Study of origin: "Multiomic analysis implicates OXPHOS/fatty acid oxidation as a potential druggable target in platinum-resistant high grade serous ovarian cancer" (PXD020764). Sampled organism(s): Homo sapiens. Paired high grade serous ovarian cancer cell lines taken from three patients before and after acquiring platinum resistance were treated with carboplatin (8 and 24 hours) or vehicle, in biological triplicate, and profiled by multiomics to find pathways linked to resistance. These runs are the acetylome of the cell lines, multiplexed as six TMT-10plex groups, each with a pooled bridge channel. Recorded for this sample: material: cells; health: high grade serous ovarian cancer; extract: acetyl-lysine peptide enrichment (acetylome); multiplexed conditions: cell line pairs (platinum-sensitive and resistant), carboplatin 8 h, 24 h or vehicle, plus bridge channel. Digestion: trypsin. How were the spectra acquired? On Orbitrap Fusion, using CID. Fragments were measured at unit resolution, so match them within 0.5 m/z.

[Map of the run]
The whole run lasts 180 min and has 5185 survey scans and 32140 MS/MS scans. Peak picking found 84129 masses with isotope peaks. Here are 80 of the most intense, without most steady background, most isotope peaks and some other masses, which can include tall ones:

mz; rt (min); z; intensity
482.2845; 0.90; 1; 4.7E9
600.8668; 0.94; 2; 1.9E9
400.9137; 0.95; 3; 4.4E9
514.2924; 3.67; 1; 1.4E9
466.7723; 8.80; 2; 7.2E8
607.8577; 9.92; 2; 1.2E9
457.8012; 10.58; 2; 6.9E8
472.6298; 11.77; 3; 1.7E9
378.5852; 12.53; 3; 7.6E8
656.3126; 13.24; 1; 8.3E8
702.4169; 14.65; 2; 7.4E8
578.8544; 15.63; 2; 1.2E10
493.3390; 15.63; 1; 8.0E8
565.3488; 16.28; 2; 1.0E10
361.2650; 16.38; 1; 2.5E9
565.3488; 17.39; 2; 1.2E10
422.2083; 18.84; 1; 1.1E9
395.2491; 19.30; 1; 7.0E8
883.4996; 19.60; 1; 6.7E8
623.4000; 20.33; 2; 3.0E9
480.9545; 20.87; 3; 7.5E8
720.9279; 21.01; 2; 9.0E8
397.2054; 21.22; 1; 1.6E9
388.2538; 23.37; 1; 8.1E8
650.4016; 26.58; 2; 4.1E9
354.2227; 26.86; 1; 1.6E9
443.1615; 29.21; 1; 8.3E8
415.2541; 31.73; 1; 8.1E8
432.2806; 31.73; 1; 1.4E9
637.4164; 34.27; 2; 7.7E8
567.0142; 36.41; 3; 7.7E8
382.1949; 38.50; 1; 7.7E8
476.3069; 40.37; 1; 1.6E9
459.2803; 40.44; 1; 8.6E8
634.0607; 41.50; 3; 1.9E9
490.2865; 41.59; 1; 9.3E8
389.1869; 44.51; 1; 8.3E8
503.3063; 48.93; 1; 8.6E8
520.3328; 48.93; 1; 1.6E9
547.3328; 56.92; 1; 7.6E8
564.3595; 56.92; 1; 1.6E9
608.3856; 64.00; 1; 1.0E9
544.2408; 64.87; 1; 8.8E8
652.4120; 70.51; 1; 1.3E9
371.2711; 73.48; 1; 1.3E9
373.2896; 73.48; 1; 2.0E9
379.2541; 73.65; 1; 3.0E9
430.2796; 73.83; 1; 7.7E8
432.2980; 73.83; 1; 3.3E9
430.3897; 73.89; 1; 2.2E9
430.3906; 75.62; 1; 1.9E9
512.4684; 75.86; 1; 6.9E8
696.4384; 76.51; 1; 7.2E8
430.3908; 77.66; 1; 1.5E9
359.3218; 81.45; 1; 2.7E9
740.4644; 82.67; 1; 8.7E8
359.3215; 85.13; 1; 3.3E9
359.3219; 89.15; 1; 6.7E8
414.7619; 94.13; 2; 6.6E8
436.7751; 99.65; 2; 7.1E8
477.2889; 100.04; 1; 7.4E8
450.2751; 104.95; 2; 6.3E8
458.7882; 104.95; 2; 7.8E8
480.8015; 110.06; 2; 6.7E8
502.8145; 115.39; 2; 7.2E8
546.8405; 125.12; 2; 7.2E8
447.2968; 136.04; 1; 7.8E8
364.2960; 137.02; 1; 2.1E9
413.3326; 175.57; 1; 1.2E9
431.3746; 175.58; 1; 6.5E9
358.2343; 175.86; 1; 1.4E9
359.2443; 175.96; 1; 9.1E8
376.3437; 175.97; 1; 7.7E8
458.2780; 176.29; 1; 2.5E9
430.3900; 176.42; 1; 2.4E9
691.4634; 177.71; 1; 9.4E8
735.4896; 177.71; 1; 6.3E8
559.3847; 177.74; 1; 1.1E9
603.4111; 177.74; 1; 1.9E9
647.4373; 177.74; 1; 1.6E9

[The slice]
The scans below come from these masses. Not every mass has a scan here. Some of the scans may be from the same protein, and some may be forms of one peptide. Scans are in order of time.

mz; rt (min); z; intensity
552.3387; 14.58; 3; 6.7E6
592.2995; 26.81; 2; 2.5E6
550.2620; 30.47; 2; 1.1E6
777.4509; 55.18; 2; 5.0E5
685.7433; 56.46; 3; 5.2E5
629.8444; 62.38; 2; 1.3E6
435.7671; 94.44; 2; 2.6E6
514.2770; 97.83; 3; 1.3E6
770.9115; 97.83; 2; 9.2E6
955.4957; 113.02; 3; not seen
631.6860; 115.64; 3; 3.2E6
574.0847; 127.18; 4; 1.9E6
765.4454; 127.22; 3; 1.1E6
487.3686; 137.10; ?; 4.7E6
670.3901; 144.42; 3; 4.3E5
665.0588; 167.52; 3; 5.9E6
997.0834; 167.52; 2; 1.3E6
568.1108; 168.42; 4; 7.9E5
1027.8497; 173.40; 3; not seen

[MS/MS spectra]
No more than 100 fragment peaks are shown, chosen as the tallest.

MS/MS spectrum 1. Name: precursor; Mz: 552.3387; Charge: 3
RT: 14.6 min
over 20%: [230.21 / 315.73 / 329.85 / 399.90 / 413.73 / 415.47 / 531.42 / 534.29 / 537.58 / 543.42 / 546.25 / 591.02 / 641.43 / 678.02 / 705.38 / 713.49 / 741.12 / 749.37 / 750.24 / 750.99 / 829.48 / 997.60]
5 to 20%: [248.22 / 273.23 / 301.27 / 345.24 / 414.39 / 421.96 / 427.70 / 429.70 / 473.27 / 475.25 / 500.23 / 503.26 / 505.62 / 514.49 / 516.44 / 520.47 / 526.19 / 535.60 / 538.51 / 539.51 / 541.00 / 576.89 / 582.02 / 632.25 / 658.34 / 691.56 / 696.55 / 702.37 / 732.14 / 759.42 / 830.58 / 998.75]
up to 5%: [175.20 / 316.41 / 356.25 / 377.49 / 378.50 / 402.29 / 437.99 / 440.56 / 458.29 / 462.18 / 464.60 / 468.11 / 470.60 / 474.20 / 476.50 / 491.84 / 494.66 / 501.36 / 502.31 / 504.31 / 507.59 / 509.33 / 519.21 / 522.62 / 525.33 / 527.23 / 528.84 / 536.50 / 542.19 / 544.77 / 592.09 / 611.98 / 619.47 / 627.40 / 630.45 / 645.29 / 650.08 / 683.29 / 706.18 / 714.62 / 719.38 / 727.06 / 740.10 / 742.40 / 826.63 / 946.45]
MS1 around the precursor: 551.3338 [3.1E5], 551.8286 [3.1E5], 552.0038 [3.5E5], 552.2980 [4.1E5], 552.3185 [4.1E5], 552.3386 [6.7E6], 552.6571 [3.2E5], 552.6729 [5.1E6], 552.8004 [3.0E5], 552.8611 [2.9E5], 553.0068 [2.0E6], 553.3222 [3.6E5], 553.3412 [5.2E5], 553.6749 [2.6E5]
Annotation: [(175.20, "y1"), (273.23, "a1"), (301.27, "b1"), (329.85, "b2++"), (413.73, "b4++"), (415.47, "y7++"), (475.25, "y4"), (505.62, "b6++"), (591.02, "b7++"), (641.43, "b8++ or b2-NH3"), (678.02, "y10++"), (696.55, "b9-H2O++"), (705.38, "b9++"), (732.14, "b10-H2O++"), (741.12, "b10++"), (826.63, "b4"), (829.48, "y7"), (830.58, "y7 isotope"), (997.60, "y9"), (998.75, "y9 isotope")]
Interpretation: (tmt)-AK(tmt)PAPSK(ac)TQAR (confident)

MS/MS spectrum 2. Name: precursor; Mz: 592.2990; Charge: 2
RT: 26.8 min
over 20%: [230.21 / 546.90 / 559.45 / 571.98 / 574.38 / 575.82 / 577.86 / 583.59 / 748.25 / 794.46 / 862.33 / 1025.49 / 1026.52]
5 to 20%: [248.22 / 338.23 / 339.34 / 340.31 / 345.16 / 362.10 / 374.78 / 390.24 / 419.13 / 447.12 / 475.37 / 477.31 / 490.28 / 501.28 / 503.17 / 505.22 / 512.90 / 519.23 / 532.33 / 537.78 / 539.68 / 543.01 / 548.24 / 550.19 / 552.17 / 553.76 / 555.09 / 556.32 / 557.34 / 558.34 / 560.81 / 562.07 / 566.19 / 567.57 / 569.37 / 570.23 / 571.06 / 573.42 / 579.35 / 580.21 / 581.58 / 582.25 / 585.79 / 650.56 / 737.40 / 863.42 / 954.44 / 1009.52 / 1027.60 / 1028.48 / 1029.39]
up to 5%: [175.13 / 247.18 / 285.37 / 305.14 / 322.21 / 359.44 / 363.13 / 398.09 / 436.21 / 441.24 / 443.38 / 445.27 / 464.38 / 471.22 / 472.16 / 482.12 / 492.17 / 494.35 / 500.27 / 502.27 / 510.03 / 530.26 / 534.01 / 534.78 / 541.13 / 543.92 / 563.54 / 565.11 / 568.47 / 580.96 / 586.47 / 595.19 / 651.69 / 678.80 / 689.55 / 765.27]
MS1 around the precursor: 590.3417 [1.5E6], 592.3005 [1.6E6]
Annotation: [(175.13, "y1"), (305.14, "y2-NH3"), (322.21, "y2"), (362.10, "a1"), (390.24, "b1"), (419.13, "a2 or y3-NH3"), (436.21, "y3"), (447.12, "b2"), (550.19, "a3"), (583.59, "prec-H2O++"), (737.40, "y5"), (748.25, "b4"), (794.46, "y6"), (862.33, "b5"), (863.42, "b5 isotope"), (1009.52, "b6")]
Interpretation: (tmt)-C(cam)GMK(ac)NFR (confident)

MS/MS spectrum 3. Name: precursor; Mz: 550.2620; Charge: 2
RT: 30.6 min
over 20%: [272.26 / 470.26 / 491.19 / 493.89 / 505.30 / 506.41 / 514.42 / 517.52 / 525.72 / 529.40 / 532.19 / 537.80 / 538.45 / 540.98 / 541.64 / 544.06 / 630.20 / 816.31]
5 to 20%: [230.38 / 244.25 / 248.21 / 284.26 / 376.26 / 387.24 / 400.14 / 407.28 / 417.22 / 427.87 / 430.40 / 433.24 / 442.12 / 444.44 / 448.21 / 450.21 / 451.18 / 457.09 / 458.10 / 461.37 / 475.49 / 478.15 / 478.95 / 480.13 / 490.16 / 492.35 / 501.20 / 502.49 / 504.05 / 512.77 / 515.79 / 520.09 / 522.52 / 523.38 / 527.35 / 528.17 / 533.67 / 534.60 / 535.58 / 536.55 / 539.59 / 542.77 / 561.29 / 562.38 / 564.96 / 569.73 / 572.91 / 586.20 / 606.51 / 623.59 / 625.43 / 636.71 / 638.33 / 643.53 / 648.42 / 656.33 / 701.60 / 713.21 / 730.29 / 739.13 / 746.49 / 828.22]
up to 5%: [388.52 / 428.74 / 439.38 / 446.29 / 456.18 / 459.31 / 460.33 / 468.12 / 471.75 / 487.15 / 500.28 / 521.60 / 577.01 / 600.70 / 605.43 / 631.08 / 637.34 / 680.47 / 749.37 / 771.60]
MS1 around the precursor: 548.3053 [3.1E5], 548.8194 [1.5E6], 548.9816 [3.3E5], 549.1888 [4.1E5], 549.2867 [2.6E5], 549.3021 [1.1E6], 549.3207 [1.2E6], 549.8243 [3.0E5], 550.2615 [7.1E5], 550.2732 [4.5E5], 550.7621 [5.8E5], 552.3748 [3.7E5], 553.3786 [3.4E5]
Annotation: [(272.26, "y2"), (284.26, "b2"), (387.24, "y3"), (442.12, "a3"), (470.26, "b3"), (493.89, "y8++"), (527.35, "b4"), (540.98, "prec-H2O++"), (630.20, "y6"), (631.08, "y6 isotope"), (638.33, "b5-H2O"), (656.33, "b5"), (713.21, "b6"), (816.31, "y7"), (828.22, "b7")]
Interpretation: (ac)-AK(ac)WGEGDPR (confident)

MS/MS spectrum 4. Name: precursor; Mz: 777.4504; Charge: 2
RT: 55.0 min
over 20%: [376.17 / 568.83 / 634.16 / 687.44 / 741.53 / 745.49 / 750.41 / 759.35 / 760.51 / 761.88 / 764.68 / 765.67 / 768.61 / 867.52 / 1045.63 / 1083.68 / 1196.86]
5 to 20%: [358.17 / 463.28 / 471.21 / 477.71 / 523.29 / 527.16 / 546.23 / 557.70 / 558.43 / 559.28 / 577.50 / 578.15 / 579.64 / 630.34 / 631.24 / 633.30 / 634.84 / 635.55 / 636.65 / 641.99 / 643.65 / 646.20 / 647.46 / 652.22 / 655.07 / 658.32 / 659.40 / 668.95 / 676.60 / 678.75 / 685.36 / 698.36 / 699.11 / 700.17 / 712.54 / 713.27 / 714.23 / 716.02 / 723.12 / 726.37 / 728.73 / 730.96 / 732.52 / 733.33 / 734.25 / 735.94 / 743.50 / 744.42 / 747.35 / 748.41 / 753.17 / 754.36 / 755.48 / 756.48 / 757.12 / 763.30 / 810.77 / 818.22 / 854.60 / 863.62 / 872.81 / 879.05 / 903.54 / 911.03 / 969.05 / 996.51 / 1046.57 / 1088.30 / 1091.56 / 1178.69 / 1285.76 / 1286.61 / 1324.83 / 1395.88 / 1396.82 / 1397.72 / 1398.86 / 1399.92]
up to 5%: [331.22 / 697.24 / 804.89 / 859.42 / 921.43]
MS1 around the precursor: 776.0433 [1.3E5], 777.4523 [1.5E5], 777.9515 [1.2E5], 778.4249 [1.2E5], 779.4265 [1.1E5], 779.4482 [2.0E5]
Annotation: [(358.17, "b1"), (376.17, "y1"), (463.28, "y2"), (471.21, "b2"), (558.43, "b3"), (633.30, "y3"), (687.44, "b4"), (756.48, "b5-H2O"), (768.61, "prec-H2O++"), (867.52, "y5"), (903.54, "b6-H2O"), (921.43, "b6"), (996.51, "y6"), (1083.68, "y7"), (1091.56, "b7"), (1178.69, "b8"), (1196.86, "y8")]
Interpretation: (tmt)-QLSESFK(ac)SK(tmt) (confident)

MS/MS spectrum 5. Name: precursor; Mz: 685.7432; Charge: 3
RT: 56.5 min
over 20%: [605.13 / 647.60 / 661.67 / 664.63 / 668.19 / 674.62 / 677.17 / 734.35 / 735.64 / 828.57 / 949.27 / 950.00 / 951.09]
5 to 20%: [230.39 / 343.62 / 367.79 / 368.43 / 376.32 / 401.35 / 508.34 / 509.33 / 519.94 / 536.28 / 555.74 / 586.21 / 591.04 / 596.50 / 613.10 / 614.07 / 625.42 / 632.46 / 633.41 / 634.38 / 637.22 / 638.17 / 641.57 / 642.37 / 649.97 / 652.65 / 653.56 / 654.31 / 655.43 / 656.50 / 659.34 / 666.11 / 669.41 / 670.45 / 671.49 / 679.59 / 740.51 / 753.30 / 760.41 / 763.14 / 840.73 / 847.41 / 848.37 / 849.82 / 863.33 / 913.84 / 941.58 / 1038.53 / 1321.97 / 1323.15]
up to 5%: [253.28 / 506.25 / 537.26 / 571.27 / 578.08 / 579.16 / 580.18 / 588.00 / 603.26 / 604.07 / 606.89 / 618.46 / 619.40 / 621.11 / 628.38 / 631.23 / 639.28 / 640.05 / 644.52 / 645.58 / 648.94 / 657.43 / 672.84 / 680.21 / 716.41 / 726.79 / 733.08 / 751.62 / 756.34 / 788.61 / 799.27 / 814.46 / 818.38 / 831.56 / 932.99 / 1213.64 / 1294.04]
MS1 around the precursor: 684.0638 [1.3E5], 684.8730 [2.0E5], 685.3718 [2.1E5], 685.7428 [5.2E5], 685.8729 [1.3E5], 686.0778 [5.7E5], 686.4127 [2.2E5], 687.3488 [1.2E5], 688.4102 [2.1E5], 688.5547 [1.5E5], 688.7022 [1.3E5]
Annotation: [(230.39, "b2++"), (367.79, "y4++"), (376.32, "y1"), (519.94, "b8++"), (536.28, "y2"), (537.26, "y2 isotope"), (605.13, "b9++"), (637.22, "y3 or y9++"), (652.65, "b10-H2O++"), (661.67, "b10++"), (716.41, "y4-H2O"), (734.35, "y4"), (847.41, "y5"), (863.33, "y13++"), (1038.53, "b8"), (1321.97, "b10"), (1323.15, "b10 isotope")]
Interpretation: (tmt)-TQARPVGVK(ac)IPTC(cam)K(tmt) (confident)

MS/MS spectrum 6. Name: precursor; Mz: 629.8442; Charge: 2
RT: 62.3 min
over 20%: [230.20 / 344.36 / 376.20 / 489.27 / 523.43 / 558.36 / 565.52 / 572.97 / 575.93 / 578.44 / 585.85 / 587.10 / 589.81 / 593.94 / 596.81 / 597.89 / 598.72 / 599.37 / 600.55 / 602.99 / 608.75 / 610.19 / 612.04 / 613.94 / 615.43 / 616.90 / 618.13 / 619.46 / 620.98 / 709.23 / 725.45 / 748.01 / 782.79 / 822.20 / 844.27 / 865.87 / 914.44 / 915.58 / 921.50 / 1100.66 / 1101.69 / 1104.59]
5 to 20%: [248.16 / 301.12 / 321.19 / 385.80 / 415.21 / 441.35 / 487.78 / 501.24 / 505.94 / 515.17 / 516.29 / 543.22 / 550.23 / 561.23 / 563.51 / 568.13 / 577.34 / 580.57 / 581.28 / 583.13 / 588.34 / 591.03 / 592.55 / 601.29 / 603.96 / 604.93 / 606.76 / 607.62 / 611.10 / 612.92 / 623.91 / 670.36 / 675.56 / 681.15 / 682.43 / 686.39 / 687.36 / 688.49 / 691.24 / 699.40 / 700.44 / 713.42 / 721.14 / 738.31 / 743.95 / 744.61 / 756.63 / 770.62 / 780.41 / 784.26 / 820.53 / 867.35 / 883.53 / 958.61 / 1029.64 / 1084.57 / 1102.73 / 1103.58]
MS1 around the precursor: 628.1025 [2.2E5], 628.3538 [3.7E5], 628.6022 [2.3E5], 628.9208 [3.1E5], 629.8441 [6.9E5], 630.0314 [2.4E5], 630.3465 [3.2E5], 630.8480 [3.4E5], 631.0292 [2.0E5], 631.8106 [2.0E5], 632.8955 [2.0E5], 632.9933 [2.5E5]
Annotation: [(415.21, "b2"), (550.23, "y4 or a3"), (561.23, "b3-NH3"), (620.98, "prec-H2O++"), (681.15, "y5"), (691.24, "b4-H2O"), (709.23, "b4"), (822.20, "b5"), (844.27, "y6"), (915.58, "y7"), (921.50, "b6"), (1084.57, "b7")]
Interpretation: (tmt)-NAYMLVYR (fairly confident)

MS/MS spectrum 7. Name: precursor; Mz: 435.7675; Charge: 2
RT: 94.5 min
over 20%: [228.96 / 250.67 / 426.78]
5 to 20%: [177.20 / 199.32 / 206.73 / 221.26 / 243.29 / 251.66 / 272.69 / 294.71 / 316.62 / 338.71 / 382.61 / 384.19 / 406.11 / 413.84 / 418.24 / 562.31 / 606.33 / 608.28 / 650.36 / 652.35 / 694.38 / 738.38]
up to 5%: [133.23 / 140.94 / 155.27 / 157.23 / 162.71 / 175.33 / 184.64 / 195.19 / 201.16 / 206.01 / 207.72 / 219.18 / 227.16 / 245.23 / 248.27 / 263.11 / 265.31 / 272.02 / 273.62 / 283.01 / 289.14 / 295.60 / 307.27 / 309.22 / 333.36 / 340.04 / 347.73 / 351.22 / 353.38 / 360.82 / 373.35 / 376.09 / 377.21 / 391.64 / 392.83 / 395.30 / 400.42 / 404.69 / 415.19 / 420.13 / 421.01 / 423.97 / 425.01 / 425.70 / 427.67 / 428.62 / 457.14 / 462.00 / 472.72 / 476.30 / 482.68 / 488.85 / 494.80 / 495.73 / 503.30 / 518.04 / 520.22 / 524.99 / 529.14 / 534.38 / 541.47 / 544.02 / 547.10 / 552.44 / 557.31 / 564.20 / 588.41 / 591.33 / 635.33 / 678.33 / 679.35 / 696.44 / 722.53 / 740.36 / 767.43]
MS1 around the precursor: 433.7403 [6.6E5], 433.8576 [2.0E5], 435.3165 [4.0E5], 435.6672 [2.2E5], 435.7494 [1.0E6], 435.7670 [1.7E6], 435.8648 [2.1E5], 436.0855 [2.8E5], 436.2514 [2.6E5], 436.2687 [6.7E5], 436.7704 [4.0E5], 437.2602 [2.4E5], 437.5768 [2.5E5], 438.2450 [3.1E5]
Annotation: nothing assigned
Interpretation: unassigned

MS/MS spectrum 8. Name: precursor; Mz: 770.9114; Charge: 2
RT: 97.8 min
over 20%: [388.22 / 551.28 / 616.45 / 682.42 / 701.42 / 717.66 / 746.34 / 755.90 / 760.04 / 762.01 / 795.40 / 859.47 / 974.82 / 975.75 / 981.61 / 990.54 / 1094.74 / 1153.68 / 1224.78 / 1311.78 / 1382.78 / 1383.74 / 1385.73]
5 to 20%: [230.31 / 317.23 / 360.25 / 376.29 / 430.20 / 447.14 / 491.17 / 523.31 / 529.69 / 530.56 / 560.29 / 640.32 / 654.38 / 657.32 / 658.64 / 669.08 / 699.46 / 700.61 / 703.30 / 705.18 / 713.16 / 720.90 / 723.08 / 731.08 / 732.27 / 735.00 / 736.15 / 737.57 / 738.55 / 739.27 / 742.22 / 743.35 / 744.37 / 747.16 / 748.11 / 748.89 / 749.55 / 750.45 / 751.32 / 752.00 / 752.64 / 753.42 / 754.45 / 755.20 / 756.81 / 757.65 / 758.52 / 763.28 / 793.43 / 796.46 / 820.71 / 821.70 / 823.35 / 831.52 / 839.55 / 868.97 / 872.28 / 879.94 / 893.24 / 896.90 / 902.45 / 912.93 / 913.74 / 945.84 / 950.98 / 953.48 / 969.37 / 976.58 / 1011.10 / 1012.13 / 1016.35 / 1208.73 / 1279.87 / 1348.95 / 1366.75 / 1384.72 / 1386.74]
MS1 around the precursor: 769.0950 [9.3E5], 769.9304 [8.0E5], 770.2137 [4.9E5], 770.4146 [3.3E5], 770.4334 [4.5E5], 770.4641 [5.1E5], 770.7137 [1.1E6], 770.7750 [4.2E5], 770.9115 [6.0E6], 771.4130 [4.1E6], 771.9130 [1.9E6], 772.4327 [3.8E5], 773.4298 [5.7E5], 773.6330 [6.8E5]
Annotation: [(317.23, "b1"), (360.25, "a2"), (388.22, "b2"), (430.20, "y4-NH3 or y7++"), (447.14, "y4"), (523.31, "a3"), (551.28, "b3"), (560.29, "y5"), (654.38, "a4"), (682.42, "b4"), (746.34, "y6"), (747.16, "y6 isotope"), (762.01, "prec-H2O++"), (795.40, "b5"), (796.46, "b5 isotope"), (859.47, "y7"), (981.61, "b6"), (990.54, "y8"), (1094.74, "b7"), (1153.68, "y9"), (1208.73, "b8"), (1224.78, "y10"), (1279.87, "b9"), (1366.75, "b10")]
Interpretation: (tmt)-SAYMLWLNASR (confident)

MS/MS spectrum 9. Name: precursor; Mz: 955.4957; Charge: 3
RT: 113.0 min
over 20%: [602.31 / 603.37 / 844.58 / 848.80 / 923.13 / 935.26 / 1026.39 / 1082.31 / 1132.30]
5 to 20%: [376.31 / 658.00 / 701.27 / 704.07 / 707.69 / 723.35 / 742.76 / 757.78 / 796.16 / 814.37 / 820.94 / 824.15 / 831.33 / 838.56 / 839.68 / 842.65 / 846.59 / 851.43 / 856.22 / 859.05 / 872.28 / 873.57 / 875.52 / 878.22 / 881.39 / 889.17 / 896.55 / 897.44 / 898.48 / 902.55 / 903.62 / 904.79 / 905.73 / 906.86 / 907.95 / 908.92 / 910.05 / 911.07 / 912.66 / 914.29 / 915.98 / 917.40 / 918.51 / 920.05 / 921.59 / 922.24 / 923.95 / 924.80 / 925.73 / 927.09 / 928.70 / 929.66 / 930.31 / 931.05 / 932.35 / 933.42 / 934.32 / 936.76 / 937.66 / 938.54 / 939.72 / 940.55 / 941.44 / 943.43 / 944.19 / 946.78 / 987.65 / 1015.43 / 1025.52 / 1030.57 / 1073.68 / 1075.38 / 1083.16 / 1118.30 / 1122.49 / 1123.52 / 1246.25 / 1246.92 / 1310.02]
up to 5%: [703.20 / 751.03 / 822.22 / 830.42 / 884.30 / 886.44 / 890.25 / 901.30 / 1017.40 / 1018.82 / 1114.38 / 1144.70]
Annotation: [(376.31, "y1"), (602.31, "y3"), (603.37, "y3 isotope"), (701.27, "y4"), (707.69, "b11++"), (751.03, "b12++"), (814.37, "y5"), (917.40, "b15++"), (1030.57, "y7"), (1082.31, "b18++")]
Interpretation: (tmt)-GGK(ac)FHMVDGNVSGEFTDLVPEK(tmt) selected as M+1 (fairly confident)

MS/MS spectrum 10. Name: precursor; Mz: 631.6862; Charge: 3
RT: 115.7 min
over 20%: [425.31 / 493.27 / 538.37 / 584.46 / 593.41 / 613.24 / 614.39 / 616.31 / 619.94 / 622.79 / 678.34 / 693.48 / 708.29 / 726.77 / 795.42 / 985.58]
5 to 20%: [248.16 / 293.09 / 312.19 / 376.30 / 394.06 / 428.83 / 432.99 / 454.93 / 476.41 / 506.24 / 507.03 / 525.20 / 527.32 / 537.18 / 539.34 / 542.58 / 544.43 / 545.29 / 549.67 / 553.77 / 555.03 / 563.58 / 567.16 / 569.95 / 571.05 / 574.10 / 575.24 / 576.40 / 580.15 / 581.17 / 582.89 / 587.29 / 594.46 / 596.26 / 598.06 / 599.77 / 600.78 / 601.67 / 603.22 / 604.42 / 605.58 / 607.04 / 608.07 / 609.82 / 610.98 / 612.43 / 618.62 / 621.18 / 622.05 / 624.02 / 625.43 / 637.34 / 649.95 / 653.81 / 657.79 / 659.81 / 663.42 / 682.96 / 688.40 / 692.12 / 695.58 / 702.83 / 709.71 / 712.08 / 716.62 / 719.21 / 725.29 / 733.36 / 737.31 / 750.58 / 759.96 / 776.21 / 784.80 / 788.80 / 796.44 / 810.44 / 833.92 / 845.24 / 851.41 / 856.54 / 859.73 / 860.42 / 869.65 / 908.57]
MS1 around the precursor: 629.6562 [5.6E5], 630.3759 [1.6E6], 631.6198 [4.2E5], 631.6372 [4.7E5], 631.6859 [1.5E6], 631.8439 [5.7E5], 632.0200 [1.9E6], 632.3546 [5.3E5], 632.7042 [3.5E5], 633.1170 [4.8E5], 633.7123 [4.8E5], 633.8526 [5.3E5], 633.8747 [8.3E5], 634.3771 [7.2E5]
Annotation: [(312.19, "y2"), (425.31, "y3"), (454.93, "y8++"), (493.27, "b7++"), (538.37, "y4"), (539.34, "y4 isotope"), (584.46, "b9-H2O++"), (593.41, "b9++"), (600.78, "y10++"), (619.94, "b10-H2O++"), (637.34, "y5"), (678.34, "b11++"), (693.48, "b5"), (795.42, "y7"), (796.44, "y7 isotope"), (856.54, "b6"), (908.57, "y8"), (985.58, "b7")]
Interpretation: (tmt)-GGSYVYELSAVLIHR (confident)

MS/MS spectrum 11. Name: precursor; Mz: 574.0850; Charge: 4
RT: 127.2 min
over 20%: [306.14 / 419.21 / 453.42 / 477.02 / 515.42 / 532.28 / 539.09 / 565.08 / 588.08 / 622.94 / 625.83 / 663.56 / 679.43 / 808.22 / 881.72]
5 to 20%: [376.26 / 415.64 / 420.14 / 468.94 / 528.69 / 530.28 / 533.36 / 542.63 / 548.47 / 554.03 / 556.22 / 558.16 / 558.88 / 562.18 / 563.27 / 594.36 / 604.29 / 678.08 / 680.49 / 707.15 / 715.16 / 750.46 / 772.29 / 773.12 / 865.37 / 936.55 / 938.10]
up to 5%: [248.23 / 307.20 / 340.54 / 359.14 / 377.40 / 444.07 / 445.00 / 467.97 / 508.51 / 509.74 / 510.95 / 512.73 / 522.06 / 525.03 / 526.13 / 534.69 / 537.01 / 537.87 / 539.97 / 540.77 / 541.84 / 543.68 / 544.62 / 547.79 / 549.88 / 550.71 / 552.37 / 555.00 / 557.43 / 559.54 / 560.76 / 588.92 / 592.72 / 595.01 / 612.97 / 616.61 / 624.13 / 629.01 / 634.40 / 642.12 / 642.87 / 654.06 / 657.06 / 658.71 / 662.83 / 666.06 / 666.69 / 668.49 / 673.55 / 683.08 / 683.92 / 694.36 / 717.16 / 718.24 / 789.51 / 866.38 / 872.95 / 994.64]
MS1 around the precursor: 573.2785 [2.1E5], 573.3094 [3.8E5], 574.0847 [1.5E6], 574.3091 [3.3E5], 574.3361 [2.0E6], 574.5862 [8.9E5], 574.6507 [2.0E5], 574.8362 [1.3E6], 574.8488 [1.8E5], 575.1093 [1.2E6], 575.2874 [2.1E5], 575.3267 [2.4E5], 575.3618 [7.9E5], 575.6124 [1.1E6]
Annotation: [(306.14, "y2"), (415.64, "b10+++"), (419.21, "y3"), (420.14, "y3 isotope"), (453.42, "b11+++"), (477.02, "b12+++"), (515.42, "b13+++"), (530.28, "b8++"), (532.28, "y4"), (533.36, "y4 isotope"), (539.09, "b14+++"), (554.03, "y10++"), (588.08, "b15+++"), (594.36, "b9++"), (622.94, "b10++"), (625.83, "b16+++"), (663.56, "b17+++"), (679.43, "y5 or b11++"), (707.15, "b18+++"), (715.16, "b12++"), (750.46, "y6"), (808.22, "b14++"), (865.37, "y7"), (866.38, "y7 isotope"), (881.72, "b15++"), (936.55, "y8"), (938.10, "b16++")]
Interpretation: (tmt)-HRPIGIGVQGLADAFILMR (confident)

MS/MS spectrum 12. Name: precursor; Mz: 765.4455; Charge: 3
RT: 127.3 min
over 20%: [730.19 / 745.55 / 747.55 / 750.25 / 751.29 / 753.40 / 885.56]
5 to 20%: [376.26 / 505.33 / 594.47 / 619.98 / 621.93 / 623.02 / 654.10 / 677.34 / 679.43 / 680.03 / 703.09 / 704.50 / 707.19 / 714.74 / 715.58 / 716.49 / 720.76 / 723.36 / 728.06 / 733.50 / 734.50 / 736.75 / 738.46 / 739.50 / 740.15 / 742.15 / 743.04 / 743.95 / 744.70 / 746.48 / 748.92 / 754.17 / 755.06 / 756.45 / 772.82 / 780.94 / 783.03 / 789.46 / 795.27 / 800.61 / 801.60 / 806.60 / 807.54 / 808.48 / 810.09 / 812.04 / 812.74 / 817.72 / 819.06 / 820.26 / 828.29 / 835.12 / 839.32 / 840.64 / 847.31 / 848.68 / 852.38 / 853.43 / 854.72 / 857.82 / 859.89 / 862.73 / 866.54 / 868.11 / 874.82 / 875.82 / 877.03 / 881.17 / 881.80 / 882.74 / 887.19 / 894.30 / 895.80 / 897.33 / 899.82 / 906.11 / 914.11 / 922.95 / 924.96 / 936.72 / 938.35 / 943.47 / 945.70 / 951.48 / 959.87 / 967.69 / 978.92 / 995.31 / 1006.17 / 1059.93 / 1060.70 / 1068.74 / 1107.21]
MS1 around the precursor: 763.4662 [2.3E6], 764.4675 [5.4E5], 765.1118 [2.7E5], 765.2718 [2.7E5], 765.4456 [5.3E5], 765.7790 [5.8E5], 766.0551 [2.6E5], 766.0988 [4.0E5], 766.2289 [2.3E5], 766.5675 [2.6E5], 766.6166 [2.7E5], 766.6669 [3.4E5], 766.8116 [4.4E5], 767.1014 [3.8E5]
Annotation: [(505.33, "b2-H2O"), (594.47, "b9++"), (623.02, "b10++"), (679.43, "y5"), (716.49, "b4-NH3"), (733.50, "b4"), (750.25, "y6"), (751.29, "y6 isotope"), (780.94, "y15++"), (881.80, "b15++"), (885.56, "b6-H2O or y17++"), (936.72, "y8"), (938.35, "b16++")]
Interpretation: (tmt)-HRPIGIGVQGLADAFILMR selected as M+1 (leaning)

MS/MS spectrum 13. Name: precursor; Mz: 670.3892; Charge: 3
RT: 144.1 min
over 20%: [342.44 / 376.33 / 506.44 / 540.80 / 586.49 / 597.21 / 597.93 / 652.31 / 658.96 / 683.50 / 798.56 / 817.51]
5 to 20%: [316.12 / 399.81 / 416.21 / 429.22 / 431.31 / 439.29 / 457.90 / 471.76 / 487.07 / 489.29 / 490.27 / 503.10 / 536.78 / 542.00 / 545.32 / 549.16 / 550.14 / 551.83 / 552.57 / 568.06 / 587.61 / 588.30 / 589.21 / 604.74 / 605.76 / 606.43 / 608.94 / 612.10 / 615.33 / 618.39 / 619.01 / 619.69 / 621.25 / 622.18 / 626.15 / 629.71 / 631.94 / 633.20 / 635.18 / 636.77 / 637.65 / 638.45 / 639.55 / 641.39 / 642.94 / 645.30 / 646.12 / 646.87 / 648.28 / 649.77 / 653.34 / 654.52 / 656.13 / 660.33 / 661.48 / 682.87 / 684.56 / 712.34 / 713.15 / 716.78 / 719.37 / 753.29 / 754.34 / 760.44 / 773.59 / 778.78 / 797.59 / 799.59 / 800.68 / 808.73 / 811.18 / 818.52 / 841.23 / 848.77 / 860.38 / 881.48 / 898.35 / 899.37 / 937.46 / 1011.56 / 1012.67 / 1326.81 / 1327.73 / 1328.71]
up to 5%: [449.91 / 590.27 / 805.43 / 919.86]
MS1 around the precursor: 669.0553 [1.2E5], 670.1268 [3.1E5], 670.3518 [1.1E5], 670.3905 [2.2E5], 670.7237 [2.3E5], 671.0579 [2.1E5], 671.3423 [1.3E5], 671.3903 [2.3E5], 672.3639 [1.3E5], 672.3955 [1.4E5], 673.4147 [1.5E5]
Annotation: [(342.44, "y4++"), (376.33, "y1"), (506.44, "b6++"), (540.80, "b7-H2O++"), (550.14, "b7++"), (586.49, "y3"), (587.61, "y3 isotope"), (597.21, "y9-H2O++ or b8-H2O++"), (652.31, "b3"), (653.34, "b3 isotope"), (683.50, "y4"), (684.56, "y4 isotope"), (712.34, "b10++"), (798.56, "y5"), (799.59, "y5 isotope"), (817.51, "b12++ or y12-H2O++"), (881.48, "b5-NH3"), (1011.56, "b6"), (1012.67, "b6 isotope"), (1326.81, "b9"), (1327.73, "b9 isotope")]
Interpretation: (tmt)-QM(ox)FFVISLDPPIK(tmt) (confident)

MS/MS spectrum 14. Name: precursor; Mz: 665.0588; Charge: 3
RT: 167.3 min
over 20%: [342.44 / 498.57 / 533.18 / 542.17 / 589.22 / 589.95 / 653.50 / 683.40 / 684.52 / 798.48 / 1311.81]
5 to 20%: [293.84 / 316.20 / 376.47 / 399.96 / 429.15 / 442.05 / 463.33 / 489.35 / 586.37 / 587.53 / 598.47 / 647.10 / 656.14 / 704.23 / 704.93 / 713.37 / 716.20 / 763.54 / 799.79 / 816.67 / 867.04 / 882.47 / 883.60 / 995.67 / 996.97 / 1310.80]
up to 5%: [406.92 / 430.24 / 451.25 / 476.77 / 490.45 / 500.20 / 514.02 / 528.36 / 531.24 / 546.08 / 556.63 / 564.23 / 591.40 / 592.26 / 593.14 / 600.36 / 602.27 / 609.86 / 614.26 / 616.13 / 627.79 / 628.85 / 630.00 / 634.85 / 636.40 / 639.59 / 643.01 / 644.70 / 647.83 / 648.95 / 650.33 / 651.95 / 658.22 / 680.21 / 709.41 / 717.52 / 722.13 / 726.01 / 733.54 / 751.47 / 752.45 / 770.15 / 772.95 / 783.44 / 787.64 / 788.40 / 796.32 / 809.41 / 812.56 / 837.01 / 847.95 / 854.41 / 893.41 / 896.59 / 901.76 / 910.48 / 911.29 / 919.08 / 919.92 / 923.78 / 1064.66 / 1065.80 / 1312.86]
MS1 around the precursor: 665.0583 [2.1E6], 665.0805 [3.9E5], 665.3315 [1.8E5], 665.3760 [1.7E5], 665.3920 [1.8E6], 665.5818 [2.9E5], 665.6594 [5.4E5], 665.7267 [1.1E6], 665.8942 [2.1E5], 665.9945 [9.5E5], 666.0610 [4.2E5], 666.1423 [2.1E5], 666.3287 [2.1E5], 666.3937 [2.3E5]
Compared with scan 13, the neutral mass is about 15.99 Da lighter. The peaks in common include scan 13's y1, y3, y4, y4++ and y5. Moved by the same mass, divided by the ion's charge: scan 13's b3 to 636.40, b6 to 995.67, b6++ to 498.57, b7++ to 542.17, b9 to 1310.80.
Annotation: [(342.44, "y4++"), (376.47, "y1"), (498.57, "b6++"), (533.18, "b7-H2O++"), (542.17, "b7++"), (586.37, "y3"), (587.53, "y3 isotope"), (589.22, "b8-H2O++"), (598.47, "b8++"), (636.40, "b3"), (683.40, "y4"), (684.52, "y4 isotope"), (783.44, "b4"), (798.48, "y5"), (882.47, "b5"), (883.60, "b5 isotope"), (995.67, "b6"), (1310.80, "b9")]
Interpretation: (tmt)-QMFFVISLDPPIK(tmt) (confident)

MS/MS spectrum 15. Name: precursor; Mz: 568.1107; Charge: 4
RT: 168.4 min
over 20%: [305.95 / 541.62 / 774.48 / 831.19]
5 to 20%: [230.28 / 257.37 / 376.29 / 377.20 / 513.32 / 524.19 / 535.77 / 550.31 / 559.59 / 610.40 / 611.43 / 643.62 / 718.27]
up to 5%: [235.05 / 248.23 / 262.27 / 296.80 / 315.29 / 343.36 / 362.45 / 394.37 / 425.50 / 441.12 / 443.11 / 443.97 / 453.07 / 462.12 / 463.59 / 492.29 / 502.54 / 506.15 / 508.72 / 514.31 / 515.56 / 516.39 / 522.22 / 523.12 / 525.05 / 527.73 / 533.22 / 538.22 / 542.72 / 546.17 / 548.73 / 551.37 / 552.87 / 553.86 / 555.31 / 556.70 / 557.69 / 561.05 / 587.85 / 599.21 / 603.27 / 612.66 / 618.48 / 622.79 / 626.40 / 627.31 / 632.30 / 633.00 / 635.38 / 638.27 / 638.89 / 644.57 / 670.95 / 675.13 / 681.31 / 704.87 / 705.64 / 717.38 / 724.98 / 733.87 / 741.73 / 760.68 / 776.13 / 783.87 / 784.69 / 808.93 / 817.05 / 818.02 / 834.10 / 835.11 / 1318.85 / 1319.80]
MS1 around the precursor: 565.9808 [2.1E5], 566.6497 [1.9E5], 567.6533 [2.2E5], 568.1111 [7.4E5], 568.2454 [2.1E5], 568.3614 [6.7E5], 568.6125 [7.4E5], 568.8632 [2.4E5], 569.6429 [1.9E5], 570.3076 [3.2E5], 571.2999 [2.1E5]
Annotation: [(257.37, "y2++"), (305.95, "y3++"), (343.36, "b1"), (376.29, "y1"), (377.20, "y1 isotope"), (513.32, "y2"), (514.31, "y2 isotope"), (548.73, "y7++"), (610.40, "y3"), (611.43, "y3 isotope"), (717.38, "b10++"), (774.48, "b11++")]
Interpretation: (tmt)-IPYTTVLRLFLLPHK(tmt) (confident)

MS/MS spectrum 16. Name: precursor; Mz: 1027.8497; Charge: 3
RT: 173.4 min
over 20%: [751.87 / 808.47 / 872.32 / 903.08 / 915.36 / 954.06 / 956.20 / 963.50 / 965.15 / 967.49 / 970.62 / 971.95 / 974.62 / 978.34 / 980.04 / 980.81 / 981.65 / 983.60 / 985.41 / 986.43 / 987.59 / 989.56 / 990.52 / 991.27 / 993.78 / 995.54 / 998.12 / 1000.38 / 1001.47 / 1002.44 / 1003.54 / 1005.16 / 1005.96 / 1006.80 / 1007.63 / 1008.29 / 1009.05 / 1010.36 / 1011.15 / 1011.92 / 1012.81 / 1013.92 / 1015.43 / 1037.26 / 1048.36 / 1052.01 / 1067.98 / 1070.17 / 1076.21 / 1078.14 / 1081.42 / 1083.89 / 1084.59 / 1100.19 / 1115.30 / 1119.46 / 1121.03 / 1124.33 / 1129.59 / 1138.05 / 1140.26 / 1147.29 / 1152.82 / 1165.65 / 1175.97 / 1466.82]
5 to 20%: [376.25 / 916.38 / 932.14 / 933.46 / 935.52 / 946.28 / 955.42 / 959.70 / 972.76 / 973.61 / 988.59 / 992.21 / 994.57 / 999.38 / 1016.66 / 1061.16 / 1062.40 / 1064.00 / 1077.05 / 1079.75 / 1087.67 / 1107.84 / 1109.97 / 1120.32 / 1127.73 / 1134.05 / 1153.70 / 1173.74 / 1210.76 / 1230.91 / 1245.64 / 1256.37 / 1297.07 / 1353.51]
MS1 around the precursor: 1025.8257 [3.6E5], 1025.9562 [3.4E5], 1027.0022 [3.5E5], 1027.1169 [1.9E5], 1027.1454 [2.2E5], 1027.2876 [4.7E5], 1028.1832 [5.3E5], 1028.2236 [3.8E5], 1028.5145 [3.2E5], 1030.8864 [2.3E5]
Annotation: [(376.25, "y3"), (751.87, "b10++"), (808.47, "b11++"), (872.32, "b12++"), (915.36, "y8"), (916.38, "y8 isotope"), (954.06, "b13++"), (963.50, "b6"), (1010.36, "b14++"), (1119.46, "b16++"), (1466.82, "y12")]
Interpretation: (tmt)-DYEPQTIC(cam)EHLQYLFALLQNSNR (confident)

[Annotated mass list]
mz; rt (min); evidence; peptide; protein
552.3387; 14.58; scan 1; (tmt)-AK(tmt)PAPSK(ac)TQAR; AHSA1
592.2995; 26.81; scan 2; (tmt)-C(cam)GMK(ac)NFR; UBE2L3
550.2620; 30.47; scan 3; (ac)-AK(ac)WGEGDPR; AHSA1
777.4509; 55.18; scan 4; (tmt)-QLSESFK(ac)SK(tmt); SSRP1
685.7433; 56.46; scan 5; (tmt)-TQARPVGVK(ac)IPTC(cam)K(tmt); AHSA1
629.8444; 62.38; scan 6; (tmt)-NAYMLVYR; USP48
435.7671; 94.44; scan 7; unlabelled; -
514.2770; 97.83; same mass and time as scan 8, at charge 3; (tmt)-SAYMLWLNASR; SSRP1
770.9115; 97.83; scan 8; (tmt)-SAYMLWLNASR; SSRP1
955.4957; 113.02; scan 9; (tmt)-GGK(ac)FHMVDGNVSGEFTDLVPEK(tmt) selected as M+1; AHSA1
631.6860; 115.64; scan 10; (tmt)-GGSYVYELSAVLIHR; USP48
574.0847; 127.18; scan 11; (tmt)-HRPIGIGVQGLADAFILMR; RRM1
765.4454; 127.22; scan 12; (tmt)-HRPIGIGVQGLADAFILMR selected as M+1 (uncertain); RRM1, if the peptide is right
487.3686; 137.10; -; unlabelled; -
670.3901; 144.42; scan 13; (tmt)-QM(ox)FFVISLDPPIK(tmt); SSRP1
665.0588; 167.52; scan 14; (tmt)-QMFFVISLDPPIK(tmt); SSRP1
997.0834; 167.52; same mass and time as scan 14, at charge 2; (tmt)-QMFFVISLDPPIK(tmt); SSRP1
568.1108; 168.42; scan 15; (tmt)-IPYTTVLRLFLLPHK(tmt); SSRP1
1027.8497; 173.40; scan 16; (tmt)-DYEPQTIC(cam)EHLQYLFALLQNSNR; USP48

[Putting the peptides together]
- Scans 1, 3, 5 and 9: 4 peptides of Activator of 90 kDa heat shock protein ATPase homolog 1 (AHSA1, O95433). These scans cover residues 2-10, 188-208 and 247-268 of its 338 residues.
- Scans 4, 8, 13, 14 and 15: 4 peptides of FACT complex subunit SSRP1 (SSRP1, Q08945). These scans cover residues 234-248, 252-264, 552-562 and 655-663 of its 709 residues.
- Scans 6, 10 and 16: 3 peptides of Ubiquitin carboxyl-terminal hydrolase 48 (USP48, Q86UV5). These scans cover residues 138-160, 331-345 and 412-419 of its 1035 residues.